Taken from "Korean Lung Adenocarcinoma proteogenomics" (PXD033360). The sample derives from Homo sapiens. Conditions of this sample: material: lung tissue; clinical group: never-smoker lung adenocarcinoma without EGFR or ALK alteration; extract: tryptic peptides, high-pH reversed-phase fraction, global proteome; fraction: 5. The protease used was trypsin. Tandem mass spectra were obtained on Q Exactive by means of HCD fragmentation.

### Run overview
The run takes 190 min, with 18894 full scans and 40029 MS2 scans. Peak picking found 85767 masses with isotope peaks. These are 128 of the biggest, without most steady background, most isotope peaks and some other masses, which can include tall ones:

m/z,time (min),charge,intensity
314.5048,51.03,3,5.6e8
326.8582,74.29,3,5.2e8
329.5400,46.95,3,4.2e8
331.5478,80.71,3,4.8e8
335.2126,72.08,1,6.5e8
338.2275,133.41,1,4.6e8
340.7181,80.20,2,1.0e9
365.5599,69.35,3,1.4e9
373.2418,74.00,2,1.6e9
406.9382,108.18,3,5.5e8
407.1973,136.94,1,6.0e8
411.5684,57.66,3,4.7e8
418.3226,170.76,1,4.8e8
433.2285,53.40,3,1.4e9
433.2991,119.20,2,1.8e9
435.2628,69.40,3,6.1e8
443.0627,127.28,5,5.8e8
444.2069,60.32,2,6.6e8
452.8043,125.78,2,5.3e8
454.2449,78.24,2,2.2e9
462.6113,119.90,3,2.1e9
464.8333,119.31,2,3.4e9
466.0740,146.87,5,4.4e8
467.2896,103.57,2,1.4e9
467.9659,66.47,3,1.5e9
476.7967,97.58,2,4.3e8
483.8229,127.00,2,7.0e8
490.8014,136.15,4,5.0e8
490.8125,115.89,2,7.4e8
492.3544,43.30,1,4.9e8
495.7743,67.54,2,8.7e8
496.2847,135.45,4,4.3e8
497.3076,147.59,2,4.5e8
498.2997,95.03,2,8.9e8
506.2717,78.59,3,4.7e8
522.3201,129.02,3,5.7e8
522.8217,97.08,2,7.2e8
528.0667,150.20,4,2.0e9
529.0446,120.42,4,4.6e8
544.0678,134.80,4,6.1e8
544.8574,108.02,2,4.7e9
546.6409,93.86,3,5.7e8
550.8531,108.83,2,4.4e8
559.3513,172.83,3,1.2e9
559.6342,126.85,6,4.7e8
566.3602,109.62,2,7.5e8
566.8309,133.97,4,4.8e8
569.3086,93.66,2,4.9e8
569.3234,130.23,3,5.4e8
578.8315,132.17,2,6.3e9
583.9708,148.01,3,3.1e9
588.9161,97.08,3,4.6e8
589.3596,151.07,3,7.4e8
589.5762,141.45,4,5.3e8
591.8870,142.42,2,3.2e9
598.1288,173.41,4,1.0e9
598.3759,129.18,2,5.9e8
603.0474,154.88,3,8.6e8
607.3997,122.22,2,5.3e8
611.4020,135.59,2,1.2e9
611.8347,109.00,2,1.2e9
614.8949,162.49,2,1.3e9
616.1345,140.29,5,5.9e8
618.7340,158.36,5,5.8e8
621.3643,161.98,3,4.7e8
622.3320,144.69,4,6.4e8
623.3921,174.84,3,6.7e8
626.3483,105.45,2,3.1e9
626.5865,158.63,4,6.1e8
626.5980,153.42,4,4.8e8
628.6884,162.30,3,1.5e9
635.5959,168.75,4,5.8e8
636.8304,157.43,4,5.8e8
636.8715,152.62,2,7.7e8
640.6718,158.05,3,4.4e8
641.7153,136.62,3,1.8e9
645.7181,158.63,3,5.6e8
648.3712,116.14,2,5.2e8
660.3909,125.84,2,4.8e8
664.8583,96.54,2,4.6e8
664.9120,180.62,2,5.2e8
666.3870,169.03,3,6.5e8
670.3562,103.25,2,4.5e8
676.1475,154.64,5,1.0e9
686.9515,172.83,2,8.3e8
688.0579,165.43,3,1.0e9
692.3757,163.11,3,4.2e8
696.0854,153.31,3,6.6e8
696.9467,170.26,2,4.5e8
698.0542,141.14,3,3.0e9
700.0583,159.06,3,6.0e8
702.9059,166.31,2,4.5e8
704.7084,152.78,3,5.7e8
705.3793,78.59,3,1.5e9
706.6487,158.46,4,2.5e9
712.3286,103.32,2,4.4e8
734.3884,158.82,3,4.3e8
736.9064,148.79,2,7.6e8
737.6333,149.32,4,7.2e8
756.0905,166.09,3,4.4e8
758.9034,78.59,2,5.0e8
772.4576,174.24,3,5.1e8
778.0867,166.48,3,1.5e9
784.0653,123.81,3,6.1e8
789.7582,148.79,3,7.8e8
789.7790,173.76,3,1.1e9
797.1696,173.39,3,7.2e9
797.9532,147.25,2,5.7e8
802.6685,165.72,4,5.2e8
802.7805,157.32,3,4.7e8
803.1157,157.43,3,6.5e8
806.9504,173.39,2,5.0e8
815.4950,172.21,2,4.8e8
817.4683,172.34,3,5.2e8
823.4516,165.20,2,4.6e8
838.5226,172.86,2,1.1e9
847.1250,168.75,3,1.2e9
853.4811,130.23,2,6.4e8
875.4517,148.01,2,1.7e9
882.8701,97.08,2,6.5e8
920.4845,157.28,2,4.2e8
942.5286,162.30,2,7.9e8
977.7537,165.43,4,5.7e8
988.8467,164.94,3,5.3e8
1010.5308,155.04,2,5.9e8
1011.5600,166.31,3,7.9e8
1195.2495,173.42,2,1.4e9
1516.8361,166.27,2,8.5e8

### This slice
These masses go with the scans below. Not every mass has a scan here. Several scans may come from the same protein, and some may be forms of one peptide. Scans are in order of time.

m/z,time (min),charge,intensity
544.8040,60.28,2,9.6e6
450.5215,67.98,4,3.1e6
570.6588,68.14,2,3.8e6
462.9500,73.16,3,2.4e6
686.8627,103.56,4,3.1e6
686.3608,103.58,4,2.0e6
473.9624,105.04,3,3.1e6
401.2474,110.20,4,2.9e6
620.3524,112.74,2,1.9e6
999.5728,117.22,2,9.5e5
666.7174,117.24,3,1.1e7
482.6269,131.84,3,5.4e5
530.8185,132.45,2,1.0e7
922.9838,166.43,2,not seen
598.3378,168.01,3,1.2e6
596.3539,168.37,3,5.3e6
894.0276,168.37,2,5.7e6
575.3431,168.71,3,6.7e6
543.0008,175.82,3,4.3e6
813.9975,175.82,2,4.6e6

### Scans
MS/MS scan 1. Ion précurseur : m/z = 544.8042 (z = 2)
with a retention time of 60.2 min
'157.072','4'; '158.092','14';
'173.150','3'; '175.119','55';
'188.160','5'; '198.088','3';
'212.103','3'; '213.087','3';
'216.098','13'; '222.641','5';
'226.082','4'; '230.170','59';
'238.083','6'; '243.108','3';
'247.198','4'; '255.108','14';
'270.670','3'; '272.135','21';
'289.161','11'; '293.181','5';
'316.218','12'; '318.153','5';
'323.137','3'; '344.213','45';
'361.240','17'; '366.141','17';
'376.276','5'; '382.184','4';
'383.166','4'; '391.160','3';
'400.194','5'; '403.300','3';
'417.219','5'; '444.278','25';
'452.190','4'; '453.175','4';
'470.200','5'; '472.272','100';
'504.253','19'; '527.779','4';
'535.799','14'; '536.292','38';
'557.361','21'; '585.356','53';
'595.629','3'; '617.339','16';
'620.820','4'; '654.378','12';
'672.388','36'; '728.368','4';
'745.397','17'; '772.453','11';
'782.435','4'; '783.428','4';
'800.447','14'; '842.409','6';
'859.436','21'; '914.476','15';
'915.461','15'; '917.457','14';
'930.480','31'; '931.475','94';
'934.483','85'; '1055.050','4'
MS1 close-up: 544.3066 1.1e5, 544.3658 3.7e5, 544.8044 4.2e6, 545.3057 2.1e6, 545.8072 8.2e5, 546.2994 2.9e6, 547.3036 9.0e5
ID: [TMT6plex]-NQLSQNR (very high, 99%)
What each peak is: 175.119 y1+, 289.161 y2+, 417.219 y3+, 504.253 y4+, 617.339 y5+, 745.397 y6+, 344.213 b1+, 472.272 b2+, 585.356 b3+, 672.388 b4+, 800.447 b5+, 158.092 y1-NH3+, 272.135 y2-NH3+, 400.194 y3-NH3+, 728.368 y6-NH3+, 654.378 b4-H2O+, 782.435 b5-H2O+, 316.218 a1+, 444.278 a2+, 557.361 a3+, 772.453 a5+, 535.799 precursor-H2O++, 536.292 precursor-NH3++, 198.088 SQ-H2O internal, 216.098 SQ internal, 243.108 QN internal, 230.170 intact tag

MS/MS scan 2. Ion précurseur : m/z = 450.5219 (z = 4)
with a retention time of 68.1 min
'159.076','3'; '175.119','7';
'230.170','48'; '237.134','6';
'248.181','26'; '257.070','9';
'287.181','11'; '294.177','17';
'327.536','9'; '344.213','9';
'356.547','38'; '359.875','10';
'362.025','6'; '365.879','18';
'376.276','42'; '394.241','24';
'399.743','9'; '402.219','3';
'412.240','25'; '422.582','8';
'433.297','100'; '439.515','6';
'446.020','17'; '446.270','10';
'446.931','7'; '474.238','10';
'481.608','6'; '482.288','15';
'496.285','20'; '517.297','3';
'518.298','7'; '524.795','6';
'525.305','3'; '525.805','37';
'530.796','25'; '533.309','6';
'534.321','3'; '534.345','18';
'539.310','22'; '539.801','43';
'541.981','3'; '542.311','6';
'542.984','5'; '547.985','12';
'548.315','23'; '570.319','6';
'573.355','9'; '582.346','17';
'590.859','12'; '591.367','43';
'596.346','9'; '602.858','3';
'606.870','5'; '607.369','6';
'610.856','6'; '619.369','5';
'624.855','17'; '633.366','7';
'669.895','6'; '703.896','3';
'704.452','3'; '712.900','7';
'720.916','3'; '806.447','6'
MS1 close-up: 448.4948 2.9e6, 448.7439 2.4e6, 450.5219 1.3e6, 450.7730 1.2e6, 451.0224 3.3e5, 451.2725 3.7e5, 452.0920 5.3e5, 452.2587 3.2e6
ID: [TMT6plex]-NSRPRPASLGTGK[TMT6plex] (very high, 99%)
What each peak is: 376.276 y1+, 433.297 y2+, 534.345 y3+, 591.367 y4+, 704.452 y5+, 606.870 y10++, 344.213 b1+, 294.177 b3++, 548.315 b8++, 365.879 b8+++, 633.366 b10++, 422.582 b10+++, 573.355 y4-H2O+, 287.181 y4-H2O++, 570.319 b3-NH3+, 412.240 b5-NH3++, 496.285 b7-NH3++, 539.310 b8-H2O++, 539.801 b8-NH3++, 596.346 b9-NH3++, 624.855 b10-NH3++, 703.896 b12-NH3++, 446.020 precursor-H2O++++, 446.270 precursor-NH3++++, 159.076 AS internal, 230.170 intact tag, 607.369 y10++ 13C

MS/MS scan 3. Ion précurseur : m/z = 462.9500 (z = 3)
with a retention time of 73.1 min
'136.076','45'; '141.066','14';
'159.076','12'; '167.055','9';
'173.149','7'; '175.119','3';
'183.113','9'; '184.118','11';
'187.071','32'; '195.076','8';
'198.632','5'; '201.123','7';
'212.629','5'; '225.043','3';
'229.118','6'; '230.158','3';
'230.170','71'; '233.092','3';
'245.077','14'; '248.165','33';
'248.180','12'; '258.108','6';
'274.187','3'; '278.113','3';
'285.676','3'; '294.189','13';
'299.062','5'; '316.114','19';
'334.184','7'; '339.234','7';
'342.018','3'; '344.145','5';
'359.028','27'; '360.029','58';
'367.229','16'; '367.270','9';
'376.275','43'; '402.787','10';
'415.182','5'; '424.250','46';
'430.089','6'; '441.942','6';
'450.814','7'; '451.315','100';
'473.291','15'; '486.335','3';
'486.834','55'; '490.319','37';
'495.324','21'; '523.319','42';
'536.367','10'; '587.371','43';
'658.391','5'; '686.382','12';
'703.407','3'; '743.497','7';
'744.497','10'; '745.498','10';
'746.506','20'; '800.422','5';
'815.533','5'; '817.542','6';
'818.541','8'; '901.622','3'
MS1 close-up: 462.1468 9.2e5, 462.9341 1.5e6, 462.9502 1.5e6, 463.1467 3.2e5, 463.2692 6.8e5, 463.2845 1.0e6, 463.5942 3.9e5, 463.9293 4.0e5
ID: ADEVAPAK[TMT6plex]K[TMT6plex] (very high, 99%)
What each peak is: 376.275 y1+, 367.270 y2++, 402.787 y3++, 901.622 y4+, 451.315 y4++, 486.834 y5++, 536.367 y6++, 187.071 b2+, 316.114 b3+, 415.182 b4+, 159.076 a2+, 344.145 DEV internal, 230.170 intact tag

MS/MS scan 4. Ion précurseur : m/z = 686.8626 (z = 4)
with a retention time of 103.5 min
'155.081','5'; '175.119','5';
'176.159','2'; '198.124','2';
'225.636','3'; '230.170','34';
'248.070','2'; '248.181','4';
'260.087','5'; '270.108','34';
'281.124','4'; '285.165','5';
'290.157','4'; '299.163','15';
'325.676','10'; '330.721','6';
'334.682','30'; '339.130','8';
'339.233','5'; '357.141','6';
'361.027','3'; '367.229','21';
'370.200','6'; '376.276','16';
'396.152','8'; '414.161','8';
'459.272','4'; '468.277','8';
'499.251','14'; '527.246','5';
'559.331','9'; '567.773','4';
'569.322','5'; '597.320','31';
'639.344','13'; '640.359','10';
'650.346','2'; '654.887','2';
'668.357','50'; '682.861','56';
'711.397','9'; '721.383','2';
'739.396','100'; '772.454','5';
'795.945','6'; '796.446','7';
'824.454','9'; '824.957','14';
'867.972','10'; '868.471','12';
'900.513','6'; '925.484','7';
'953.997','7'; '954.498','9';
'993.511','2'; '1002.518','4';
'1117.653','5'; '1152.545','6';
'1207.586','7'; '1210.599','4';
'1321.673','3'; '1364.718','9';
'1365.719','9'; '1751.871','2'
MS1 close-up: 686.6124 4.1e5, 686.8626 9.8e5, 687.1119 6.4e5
ID: [TMT6plex]-HTEAAPGDSGLISC[Carbamidomethyl]SLQEQRK[TMT6plex] picked at isotope +2 (very high, 99%)
What each peak is: 376.276 y1+, 330.721 y3++, 459.272 y5++, 1117.653 y7+, 559.331 y7++, 639.344 y8++, 1364.718 y9+, 682.861 y9++, 795.945 y11++, 824.454 y12++, 867.972 y13++, 925.484 y14++, 953.997 y15++, 1002.518 y16++, 367.229 b1+, 468.277 b2+, 597.320 b3+, 299.163 b3++, 668.357 b4+, 334.682 b4++, 739.396 b5+, 370.200 b5++, 1152.545 b10+, 772.454 y4-NH3+, 900.513 y5-NH3+, 993.511 y16-H2O++, 225.636 b2-H2O++, 290.157 b3-H2O++, 650.346 b4-H2O+, 325.676 b4-H2O++, 721.383 b5-H2O+, 567.773 b10-H2O++, 339.233 a1+, 569.322 a3+, 640.359 a4+, 711.397 a5+, 155.081 PG internal, 248.070 SC[Carbamidomethyl] internal, 260.087 GDS internal, 270.108 PGD internal, 285.165 QR internal, 357.141 PGDS internal, 414.161 PGDSG internal, 499.251 LQEQ internal, 527.246 PGDSGL internal, 230.170 intact tag, 796.446 y11++ 13C, 824.957 y12++ 13C, 868.471 y13++ 13C, 954.498 y15++ 13C, 1365.719 y9+ 13C

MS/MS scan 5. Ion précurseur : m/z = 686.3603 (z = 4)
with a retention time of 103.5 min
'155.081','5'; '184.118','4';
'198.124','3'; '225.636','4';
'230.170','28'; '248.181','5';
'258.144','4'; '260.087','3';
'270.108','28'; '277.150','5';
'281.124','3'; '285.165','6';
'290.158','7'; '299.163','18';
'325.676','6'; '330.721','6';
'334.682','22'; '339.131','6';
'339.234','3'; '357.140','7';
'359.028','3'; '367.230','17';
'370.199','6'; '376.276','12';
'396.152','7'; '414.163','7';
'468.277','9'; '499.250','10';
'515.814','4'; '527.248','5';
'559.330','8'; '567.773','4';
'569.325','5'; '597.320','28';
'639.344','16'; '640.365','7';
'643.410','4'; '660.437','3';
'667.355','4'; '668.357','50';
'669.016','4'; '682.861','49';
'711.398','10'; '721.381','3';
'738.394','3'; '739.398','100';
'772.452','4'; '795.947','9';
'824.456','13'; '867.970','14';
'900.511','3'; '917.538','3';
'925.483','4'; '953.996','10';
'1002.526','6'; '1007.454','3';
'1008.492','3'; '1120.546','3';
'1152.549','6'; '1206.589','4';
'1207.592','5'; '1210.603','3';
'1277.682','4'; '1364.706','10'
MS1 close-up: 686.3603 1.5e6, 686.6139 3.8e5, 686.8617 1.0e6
ID: [TMT6plex]-HTEAAPGDSGLISC[Carbamidomethyl]SLQEQRK[TMT6plex] (very high, 99%)
What each peak is: 376.276 y1+, 660.437 y3+, 330.721 y3++, 917.538 y5+, 515.814 y6++, 559.330 y7++, 1277.682 y8+, 639.344 y8++, 1364.706 y9+, 682.861 y9++, 795.947 y11++, 824.456 y12++, 867.970 y13++, 925.483 y14++, 953.996 y15++, 1002.526 y16++, 367.230 b1+, 184.118 b1++, 468.277 b2+, 597.320 b3+, 299.163 b3++, 668.357 b4+, 334.682 b4++, 739.398 b5+, 370.199 b5++, 1008.492 b8+, 1152.549 b10+, 643.410 y3-NH3+, 772.452 y4-NH3+, 900.511 y5-NH3+, 225.636 b2-H2O++, 290.158 b3-H2O++, 325.676 b4-H2O++, 721.381 b5-H2O+, 567.773 b10-H2O++, 339.234 a1+, 569.325 a3+, 640.365 a4+, 711.398 a5+, 155.081 PG internal, 258.144 SGL internal, 260.087 GDS internal, 270.108 PGD internal, 285.165 QR internal, 357.140 PGDS internal, 414.163 PGDSG internal, 499.250 LQEQ internal, 527.248 PGDSGL internal, 230.170 intact tag

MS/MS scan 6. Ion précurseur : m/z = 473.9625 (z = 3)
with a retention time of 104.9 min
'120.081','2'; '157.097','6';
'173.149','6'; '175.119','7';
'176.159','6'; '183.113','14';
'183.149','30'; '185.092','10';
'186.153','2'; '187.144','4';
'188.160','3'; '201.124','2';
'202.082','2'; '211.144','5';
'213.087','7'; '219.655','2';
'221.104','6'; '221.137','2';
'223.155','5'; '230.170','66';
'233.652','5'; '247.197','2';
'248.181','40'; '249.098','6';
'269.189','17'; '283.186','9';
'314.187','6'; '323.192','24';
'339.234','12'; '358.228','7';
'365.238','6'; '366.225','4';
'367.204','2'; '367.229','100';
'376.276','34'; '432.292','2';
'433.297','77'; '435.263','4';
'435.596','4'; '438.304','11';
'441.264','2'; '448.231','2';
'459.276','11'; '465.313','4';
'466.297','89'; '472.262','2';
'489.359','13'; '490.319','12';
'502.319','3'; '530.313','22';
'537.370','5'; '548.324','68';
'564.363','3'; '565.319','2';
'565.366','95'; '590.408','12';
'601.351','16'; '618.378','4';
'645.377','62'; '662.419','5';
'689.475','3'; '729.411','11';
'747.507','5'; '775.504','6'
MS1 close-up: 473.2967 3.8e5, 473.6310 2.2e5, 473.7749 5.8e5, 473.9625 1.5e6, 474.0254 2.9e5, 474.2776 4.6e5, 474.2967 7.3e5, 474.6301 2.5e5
ID: [TMT6plex]-HVVPLPDGK[TMT6plex] (very high, 99%)
What each peak is: 376.276 y1+, 433.297 y2+, 548.324 y3+, 645.377 y4+, 323.192 y4++, 367.229 b1+, 466.297 b2+, 233.652 b2++, 565.366 b3+, 283.186 b3++, 662.419 b4+, 775.504 b5+, 530.313 y3-H2O+, 314.187 y4-H2O++, 339.234 a1+, 438.304 a2+, 537.370 a3+, 747.507 a5+, 183.149 PL-CO internal, 185.092 PD-CO internal, 211.144 PL internal, 213.087 PD internal, 230.170 intact tag

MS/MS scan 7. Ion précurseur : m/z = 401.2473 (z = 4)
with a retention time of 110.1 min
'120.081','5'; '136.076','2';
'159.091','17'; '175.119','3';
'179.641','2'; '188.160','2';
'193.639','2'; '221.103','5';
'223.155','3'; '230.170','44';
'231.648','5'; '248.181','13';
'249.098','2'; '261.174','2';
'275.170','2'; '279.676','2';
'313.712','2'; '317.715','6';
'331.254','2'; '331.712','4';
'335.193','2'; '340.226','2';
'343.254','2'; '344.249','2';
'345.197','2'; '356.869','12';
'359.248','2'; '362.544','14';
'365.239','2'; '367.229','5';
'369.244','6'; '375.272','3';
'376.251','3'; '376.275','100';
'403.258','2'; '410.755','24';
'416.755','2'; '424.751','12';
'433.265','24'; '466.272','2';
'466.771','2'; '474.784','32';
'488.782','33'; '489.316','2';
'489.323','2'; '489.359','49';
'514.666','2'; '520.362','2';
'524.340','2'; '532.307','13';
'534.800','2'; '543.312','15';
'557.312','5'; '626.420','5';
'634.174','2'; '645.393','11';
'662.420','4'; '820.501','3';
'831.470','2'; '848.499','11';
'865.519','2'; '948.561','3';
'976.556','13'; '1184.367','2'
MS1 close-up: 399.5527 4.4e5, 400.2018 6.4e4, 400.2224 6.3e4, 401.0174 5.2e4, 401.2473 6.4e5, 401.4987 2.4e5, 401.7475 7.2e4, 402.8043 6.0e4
ID: [TMT6plex]-RYLWQHLK[TMT6plex] (very high, 99%)
What each peak is: 376.275 y1+, 489.359 y2+, 626.420 y3+, 313.712 y3++, 193.639 b1++, 275.170 b2++, 662.420 b3+, 331.712 b3++, 848.499 b4+, 424.751 b4++, 976.556 b5+, 488.782 b5++, 557.312 b6++, 359.248 y1-NH3+, 532.307 b2-NH3+, 645.393 b3-NH3+, 831.470 b4-NH3+, 820.501 a4+, 948.561 a5+, 136.076 imm Y, 159.091 imm W, 230.170 intact tag

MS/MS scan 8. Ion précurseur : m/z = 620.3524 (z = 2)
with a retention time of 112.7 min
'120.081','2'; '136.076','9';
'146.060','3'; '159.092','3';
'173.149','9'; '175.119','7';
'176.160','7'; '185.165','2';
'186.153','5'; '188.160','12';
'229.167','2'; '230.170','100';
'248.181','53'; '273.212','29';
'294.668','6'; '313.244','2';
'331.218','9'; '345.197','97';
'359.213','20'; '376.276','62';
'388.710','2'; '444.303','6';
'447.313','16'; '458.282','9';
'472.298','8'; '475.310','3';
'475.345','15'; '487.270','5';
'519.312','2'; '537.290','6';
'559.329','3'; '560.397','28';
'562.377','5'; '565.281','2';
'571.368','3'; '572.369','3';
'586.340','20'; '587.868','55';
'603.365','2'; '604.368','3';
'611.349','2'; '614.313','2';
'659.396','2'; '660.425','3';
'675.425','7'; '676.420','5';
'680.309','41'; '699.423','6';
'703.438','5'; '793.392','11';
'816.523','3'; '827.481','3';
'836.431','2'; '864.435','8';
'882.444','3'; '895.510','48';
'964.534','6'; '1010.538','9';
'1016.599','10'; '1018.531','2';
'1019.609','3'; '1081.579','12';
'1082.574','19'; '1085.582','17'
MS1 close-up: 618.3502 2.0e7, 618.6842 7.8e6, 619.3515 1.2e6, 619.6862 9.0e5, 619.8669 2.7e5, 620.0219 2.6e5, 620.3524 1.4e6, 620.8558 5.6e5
ID: [TMT6plex]-N[Deamidated]GYDLAK[TMT6plex] (very high, 98%)
What each peak is: 376.276 y1+, 447.313 y2+, 560.397 y3+, 675.425 y4+, 895.510 y6+, 345.197 b1+, 565.281 b3+, 680.309 b4+, 793.392 b5+, 864.435 b6+, 537.290 a3+, 836.431 a6+, 611.349 precursor-H2O++, 136.076 imm Y, 230.170 intact tag

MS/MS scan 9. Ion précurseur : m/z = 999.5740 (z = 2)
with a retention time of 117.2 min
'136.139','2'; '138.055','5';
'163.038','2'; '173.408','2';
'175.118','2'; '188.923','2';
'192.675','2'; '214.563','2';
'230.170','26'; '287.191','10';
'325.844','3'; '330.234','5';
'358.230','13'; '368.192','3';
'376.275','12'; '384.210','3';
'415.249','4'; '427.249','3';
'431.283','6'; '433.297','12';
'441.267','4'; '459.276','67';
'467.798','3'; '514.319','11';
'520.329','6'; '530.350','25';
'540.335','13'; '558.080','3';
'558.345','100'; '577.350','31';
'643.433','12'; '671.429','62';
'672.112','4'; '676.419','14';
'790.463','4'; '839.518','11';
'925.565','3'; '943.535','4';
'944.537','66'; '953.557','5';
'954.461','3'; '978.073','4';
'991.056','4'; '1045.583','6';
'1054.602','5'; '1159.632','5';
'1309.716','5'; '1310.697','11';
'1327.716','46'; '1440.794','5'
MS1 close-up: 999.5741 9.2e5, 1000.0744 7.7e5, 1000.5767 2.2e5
ID: [TMT6plex]-GATVLPANTPGNVGSGK[TMT6plex] (very high, 99%)
What each peak is: 376.275 y1+, 433.297 y2+, 520.329 y3+, 577.350 y4+, 676.419 y5+, 790.463 y6+, 944.537 y8+, 1045.583 y9+, 1159.632 y10+, 1327.716 y12+, 1440.794 y13+, 287.191 b1+, 358.230 b2+, 459.276 b3+, 558.345 b4+, 671.429 b5+, 839.518 b7+, 953.557 b8+, 1054.602 b9+, 1309.716 y12-H2O+, 1310.697 y12-NH3+, 441.267 b3-H2O+, 540.335 b4-H2O+, 330.234 a2+, 431.283 a3+, 530.350 a4+, 643.433 a5+, 925.565 a8+, 991.056 precursor-NH3++, 368.192 PGNV internal, 230.170 intact tag

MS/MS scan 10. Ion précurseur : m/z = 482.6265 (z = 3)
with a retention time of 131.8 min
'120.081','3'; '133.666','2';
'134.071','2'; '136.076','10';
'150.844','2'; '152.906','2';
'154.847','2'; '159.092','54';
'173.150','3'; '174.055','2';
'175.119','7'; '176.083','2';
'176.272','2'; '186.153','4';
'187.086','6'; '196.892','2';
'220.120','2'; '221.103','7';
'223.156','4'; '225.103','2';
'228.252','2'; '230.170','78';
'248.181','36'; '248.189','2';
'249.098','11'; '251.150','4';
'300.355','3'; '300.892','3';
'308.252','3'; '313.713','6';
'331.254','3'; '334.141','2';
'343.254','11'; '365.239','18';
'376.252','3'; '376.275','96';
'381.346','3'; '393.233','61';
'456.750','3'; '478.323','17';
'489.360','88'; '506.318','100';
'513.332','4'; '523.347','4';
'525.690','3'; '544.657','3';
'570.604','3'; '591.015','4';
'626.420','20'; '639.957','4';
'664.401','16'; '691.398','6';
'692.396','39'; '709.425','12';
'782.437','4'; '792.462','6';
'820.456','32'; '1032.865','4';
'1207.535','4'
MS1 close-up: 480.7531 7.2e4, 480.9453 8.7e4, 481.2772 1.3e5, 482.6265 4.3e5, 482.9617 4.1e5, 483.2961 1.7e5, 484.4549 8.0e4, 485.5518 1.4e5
Compared with scan 7, this peptide measures about 156.10 Da lighter. Recurring here: scan 7's y1+, y2+, y3+ and y3++. Shifted by that mass: that scan's b3+ to 506.318 (b2+ here), b4+ to 692.396 (b3+ here), b5+ to 820.456 (b4+ here).
ID: [TMT6plex]-YLWQHLK[TMT6plex] (very high, 98%)
What each peak is: 376.275 y1+, 489.360 y2+, 626.420 y3+, 313.713 y3++, 393.233 b1+, 506.318 b2+, 692.396 b3+, 820.456 b4+, 365.239 a1+, 478.323 a2+, 664.401 a3+, 792.462 a4+, 223.156 HL-CO internal, 251.150 HL internal, 136.076 imm Y, 159.092 imm W, 230.170 intact tag

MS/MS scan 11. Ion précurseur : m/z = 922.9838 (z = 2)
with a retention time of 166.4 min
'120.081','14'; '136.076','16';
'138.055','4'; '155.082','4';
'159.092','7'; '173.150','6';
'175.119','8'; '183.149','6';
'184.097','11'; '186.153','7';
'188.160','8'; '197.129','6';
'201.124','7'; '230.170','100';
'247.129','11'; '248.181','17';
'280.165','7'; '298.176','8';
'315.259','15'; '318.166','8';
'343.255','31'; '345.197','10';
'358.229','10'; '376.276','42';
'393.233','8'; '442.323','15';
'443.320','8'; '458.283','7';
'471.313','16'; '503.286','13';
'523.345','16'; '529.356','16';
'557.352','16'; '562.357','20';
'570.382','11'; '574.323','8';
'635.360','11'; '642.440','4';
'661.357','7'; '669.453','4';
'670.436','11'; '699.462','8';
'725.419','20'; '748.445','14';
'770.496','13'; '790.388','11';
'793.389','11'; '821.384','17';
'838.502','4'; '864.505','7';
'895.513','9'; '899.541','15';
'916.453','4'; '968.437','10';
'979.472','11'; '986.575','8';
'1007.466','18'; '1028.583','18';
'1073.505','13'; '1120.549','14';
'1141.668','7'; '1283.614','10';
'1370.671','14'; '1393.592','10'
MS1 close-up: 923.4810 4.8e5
ID: [TMT6plex]-LC[Carbamidomethyl]ASC[Carbamidomethyl]WIYWK[TMT6plex] (very high, 99%)
What each peak is: 376.276 y1+, 562.357 y2+, 725.419 y3+, 838.502 y4+, 343.255 b1+, 503.286 b2+, 574.323 b3+, 661.357 b4+, 821.384 b5+, 1007.466 b6+, 1120.549 b7+, 1283.614 b8+, 315.259 a1+, 793.389 a5+, 979.472 a6+, 136.076 imm Y, 159.092 imm W, 230.170 intact tag

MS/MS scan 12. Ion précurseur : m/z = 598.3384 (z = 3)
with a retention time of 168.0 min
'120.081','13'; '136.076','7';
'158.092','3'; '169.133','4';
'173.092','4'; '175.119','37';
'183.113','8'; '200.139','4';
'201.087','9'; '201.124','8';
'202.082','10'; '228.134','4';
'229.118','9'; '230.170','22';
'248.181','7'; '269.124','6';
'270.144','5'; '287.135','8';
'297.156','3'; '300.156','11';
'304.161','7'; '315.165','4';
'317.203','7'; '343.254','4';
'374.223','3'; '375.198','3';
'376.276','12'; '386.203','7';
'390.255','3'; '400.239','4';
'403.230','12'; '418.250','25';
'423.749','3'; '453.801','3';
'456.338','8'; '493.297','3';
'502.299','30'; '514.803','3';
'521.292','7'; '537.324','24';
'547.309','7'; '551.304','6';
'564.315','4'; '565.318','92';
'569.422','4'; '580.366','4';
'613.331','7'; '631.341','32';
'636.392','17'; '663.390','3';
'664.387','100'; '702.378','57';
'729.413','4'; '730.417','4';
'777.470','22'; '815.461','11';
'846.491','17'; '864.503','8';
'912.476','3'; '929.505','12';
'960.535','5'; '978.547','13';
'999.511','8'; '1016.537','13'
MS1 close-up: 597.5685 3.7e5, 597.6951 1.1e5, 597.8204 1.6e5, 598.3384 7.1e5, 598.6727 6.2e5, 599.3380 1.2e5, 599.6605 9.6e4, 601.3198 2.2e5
ID: [TMT6plex]-STFVLSNLAEVVER (very high, 99%)
What each peak is: 175.119 y1+, 304.161 y2+, 403.230 y3+, 502.299 y4+, 631.341 y5+, 702.378 y6+, 815.461 y7+, 929.505 y8+, 1016.537 y9+, 317.203 b1+, 418.250 b2+, 565.318 b3+, 664.387 b4+, 777.470 b5+, 864.503 b6+, 978.547 b7+, 158.092 y1-NH3+, 287.135 y2-NH3+, 386.203 y3-NH3+, 613.331 y5-H2O+, 912.476 y8-NH3+, 999.511 y9-NH3+, 400.239 b2-H2O+, 547.309 b3-H2O+, 846.491 b6-H2O+, 960.535 b7-H2O+, 390.255 a2+, 537.324 a3+, 636.392 a4+, 173.092 AE-CO internal, 183.113 LS-H2O internal, 200.139 NL-CO internal, 201.087 AE internal, 201.124 LS internal, 202.082 SN internal, 228.134 NL internal, 229.118 EV internal, 297.156 LSN-H2O internal, 300.156 AEV internal, 315.165 LSN internal, 120.081 imm F, 230.170 intact tag

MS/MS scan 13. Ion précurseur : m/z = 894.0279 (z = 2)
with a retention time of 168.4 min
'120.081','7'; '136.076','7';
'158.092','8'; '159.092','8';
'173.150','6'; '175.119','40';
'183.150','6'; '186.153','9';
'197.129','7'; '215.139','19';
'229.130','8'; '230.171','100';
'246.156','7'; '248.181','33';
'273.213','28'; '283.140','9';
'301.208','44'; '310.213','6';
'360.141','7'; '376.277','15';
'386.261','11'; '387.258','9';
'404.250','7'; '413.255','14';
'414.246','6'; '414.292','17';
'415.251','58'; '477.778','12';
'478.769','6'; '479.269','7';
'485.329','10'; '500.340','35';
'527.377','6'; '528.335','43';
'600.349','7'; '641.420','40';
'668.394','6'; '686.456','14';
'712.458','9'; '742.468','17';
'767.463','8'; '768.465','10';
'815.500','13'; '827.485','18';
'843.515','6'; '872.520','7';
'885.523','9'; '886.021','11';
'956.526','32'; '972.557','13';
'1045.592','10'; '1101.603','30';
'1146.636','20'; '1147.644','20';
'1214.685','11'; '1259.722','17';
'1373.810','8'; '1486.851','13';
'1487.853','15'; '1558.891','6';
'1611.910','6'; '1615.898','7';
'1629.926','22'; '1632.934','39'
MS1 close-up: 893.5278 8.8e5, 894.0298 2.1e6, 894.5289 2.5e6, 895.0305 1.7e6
ID: [TMT6plex]-ANLLTTEEILTLAR (very high, 99%)
What each peak is: 175.119 y1+, 246.156 y2+, 686.456 y6+, 815.500 y7+, 1045.592 y9+, 1146.636 y10+, 1259.722 y11+, 1486.851 y13+, 301.208 b1+, 415.251 b2+, 528.335 b3+, 641.420 b4+, 742.468 b5+, 843.515 b6+, 972.557 b7+, 1101.603 b8+, 1214.685 b9+, 158.092 y1-NH3+, 229.130 y2-NH3+, 273.213 a1+, 387.258 a2+, 500.340 a3+, 885.523 precursor-NH3++, 197.129 LT-H2O internal, 215.139 LT internal, 360.141 TEE internal, 230.171 intact tag, 886.021 precursor-NH3++ 13C, 1147.644 y10+ 13C, 1487.853 y13+ 13C

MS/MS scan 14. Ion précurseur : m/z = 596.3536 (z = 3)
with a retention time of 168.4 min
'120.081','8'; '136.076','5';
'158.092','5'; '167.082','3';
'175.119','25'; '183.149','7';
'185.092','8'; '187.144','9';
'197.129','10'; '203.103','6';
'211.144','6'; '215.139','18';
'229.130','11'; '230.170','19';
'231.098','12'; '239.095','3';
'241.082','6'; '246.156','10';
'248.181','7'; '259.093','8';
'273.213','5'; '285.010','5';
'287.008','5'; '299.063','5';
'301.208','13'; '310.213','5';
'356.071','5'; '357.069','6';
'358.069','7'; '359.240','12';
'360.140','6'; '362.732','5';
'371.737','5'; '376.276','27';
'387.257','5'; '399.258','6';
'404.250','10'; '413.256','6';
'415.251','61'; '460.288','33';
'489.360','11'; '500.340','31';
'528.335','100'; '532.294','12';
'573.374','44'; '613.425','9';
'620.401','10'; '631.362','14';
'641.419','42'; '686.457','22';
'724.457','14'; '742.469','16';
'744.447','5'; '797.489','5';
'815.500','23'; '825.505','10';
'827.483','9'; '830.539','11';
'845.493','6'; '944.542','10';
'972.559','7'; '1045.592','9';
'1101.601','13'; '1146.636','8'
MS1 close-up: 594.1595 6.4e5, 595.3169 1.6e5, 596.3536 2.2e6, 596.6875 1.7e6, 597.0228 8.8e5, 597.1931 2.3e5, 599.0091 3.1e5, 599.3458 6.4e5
Same neutral mass as scan 13, in a different charge state and at about the same time. Shared peaks include scan 13's b7+, b8+, y1+, y2+, y6+, y7+, y9+ and y10+.
ID: [TMT6plex]-ANLLTTEEILTLAR (very high, 99%)
What each peak is: 175.119 y1+, 246.156 y2+, 359.240 y3+, 460.288 y4+, 573.374 y5+, 686.457 y6+, 815.500 y7+, 944.542 y8+, 1045.592 y9+, 1146.636 y10+, 301.208 b1+, 415.251 b2+, 528.335 b3+, 641.419 b4+, 742.469 b5+, 972.559 b7+, 1101.601 b8+, 158.092 y1-NH3+, 229.130 y2-NH3+, 797.489 y7-H2O+, 724.457 b5-H2O+, 825.505 b6-H2O+, 273.213 a1+, 387.257 a2+, 500.340 a3+, 613.425 a4+, 185.092 TT-H2O internal, 187.144 LT-CO internal, 197.129 LT-H2O internal, 203.103 TT internal, 215.139 LT internal, 231.098 TE internal, 241.082 EE-H2O internal, 259.093 EE internal, 360.140 TEE internal, 399.258 LTLA internal, 230.170 intact tag

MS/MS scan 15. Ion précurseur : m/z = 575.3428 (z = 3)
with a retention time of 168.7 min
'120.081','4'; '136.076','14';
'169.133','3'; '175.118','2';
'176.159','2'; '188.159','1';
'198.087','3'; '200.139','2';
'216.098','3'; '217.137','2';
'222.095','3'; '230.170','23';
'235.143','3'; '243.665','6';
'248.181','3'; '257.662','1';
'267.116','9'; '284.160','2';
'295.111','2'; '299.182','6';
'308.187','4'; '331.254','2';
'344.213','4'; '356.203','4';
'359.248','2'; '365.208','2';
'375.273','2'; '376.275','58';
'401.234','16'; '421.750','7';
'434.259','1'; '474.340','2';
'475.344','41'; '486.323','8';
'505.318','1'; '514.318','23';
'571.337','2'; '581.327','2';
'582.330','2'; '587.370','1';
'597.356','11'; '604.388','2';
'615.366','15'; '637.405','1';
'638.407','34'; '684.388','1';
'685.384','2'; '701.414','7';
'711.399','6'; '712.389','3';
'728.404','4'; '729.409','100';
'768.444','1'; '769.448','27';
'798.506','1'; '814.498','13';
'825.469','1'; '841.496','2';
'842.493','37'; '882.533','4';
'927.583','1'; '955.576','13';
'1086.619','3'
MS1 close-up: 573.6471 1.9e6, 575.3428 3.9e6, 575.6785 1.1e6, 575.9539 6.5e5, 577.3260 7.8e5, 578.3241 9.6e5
ID: [TMT6plex]-NGITNLLMYVK[TMT6plex] (very high, 99%)
What each peak is: 376.275 y1+, 475.344 y2+, 638.407 y3+, 769.448 y4+, 882.533 y5+, 344.213 b1+, 401.234 b2+, 514.318 b3+, 615.366 b4+, 729.409 b5+, 842.493 b6+, 955.576 b7+, 1086.619 b8+, 359.248 y1-NH3+, 597.356 b4-H2O+, 711.399 b5-H2O+, 712.389 b5-NH3+, 825.469 b6-NH3+, 486.323 a3+, 587.370 a4+, 701.414 a5+, 814.498 a6+, 927.583 a7+, 198.087 TN-H2O internal, 216.098 TN internal, 267.116 MY-CO internal, 295.111 MY internal, 136.076 imm Y, 230.170 intact tag

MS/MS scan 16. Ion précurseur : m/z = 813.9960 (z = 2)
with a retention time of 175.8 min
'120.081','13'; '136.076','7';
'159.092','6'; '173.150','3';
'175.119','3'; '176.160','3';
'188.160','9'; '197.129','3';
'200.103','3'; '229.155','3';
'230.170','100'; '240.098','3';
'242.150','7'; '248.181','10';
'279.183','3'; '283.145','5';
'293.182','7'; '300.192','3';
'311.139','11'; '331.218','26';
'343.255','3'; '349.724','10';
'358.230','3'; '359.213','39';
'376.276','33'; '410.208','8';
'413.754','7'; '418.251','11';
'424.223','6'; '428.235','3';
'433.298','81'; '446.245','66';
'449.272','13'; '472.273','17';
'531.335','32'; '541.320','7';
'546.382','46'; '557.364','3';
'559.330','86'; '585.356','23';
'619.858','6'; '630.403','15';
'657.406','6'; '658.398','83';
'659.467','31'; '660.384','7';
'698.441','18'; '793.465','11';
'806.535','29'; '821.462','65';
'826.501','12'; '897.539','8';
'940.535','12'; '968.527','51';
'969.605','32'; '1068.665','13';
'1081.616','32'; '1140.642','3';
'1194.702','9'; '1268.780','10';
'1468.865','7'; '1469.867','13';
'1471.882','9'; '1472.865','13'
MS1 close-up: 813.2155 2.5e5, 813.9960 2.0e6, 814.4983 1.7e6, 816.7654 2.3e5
ID: [TMT6plex]-ESLVYFLIGK[TMT6plex] (very high, 99%)
What each peak is: 376.276 y1+, 433.298 y2+, 546.382 y3+, 659.467 y4+, 806.535 y5+, 969.605 y6+, 1068.665 y7+, 1268.780 y9+, 359.213 b1+, 446.245 b2+, 559.330 b3+, 658.398 b4+, 821.462 b5+, 968.527 b6+, 1081.616 b7+, 1194.702 b8+, 428.235 b2-H2O+, 541.320 b3-H2O+, 331.218 a1+, 418.251 a2+, 531.335 a3+, 630.403 a4+, 793.465 a5+, 940.535 a6+, 283.145 YF-CO internal, 300.192 SLV internal, 311.139 YF internal, 410.208 VYF internal, 424.223 YFL internal, 120.081 imm F, 136.076 imm Y, 230.170 intact tag

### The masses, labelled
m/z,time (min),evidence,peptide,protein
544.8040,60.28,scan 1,[TMT6plex]-NQLSQNR,MTA2
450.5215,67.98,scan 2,[TMT6plex]-NSRPRPASLGTGK[TMT6plex],SARG
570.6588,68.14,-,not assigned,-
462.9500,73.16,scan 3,ADEVAPAK[TMT6plex]K[TMT6plex],ACLY
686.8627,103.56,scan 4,[TMT6plex]-HTEAAPGDSGLISC[Carbamidomethyl]SLQEQRK[TMT6plex] picked at isotope +2,SARG
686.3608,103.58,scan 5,[TMT6plex]-HTEAAPGDSGLISC[Carbamidomethyl]SLQEQRK[TMT6plex],SARG
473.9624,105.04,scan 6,[TMT6plex]-HVVPLPDGK[TMT6plex],RNF213
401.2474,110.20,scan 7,[TMT6plex]-RYLWQHLK[TMT6plex],RNF213
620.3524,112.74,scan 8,[TMT6plex]-N[Deamidated]GYDLAK[TMT6plex],MTA2
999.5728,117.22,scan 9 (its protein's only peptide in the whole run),[TMT6plex]-GATVLPANTPGNVGSGK[TMT6plex],OSBP (rests on one peptide)
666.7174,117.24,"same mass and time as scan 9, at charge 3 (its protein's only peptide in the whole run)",[TMT6plex]-GATVLPANTPGNVGSGK[TMT6plex],OSBP (rests on one peptide)
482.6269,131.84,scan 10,[TMT6plex]-YLWQHLK[TMT6plex],RNF213
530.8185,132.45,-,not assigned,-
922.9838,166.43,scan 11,[TMT6plex]-LC[Carbamidomethyl]ASC[Carbamidomethyl]WIYWK[TMT6plex],MTA2
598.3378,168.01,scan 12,[TMT6plex]-STFVLSNLAEVVER,FBXO22
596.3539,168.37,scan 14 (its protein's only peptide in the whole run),[TMT6plex]-ANLLTTEEILTLAR,MOCS1 (rests on one peptide)
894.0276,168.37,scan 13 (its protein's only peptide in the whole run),[TMT6plex]-ANLLTTEEILTLAR,MOCS1 (rests on one peptide)
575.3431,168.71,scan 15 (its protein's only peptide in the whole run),[TMT6plex]-NGITNLLMYVK[TMT6plex],COG1 (rests on one peptide)
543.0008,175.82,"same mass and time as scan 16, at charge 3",[TMT6plex]-ESLVYFLIGK[TMT6plex],CDC27
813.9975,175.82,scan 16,[TMT6plex]-ESLVYFLIGK[TMT6plex],CDC27

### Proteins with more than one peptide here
- Scans 1, 8 and 11: 3 peptides of Metastasis-associated protein MTA2 (MTA2, O94776). These scans cover residues 241-247, 390-399 and 545-551 of its 668 residues.
- Scans 2, 4 and 5: 2 peptides of Specifically androgen-regulated gene protein (SARG, Q9BW04). These scans cover residues 325-345 and 525-537 of its 601 residues.
- Scans 6, 7 and 10: 3 peptides of E3 ubiquitin-protein ligase RNF213 (RNF213, Q63HN8). These scans cover residues 588-595 and 597-605 of its 5207 residues.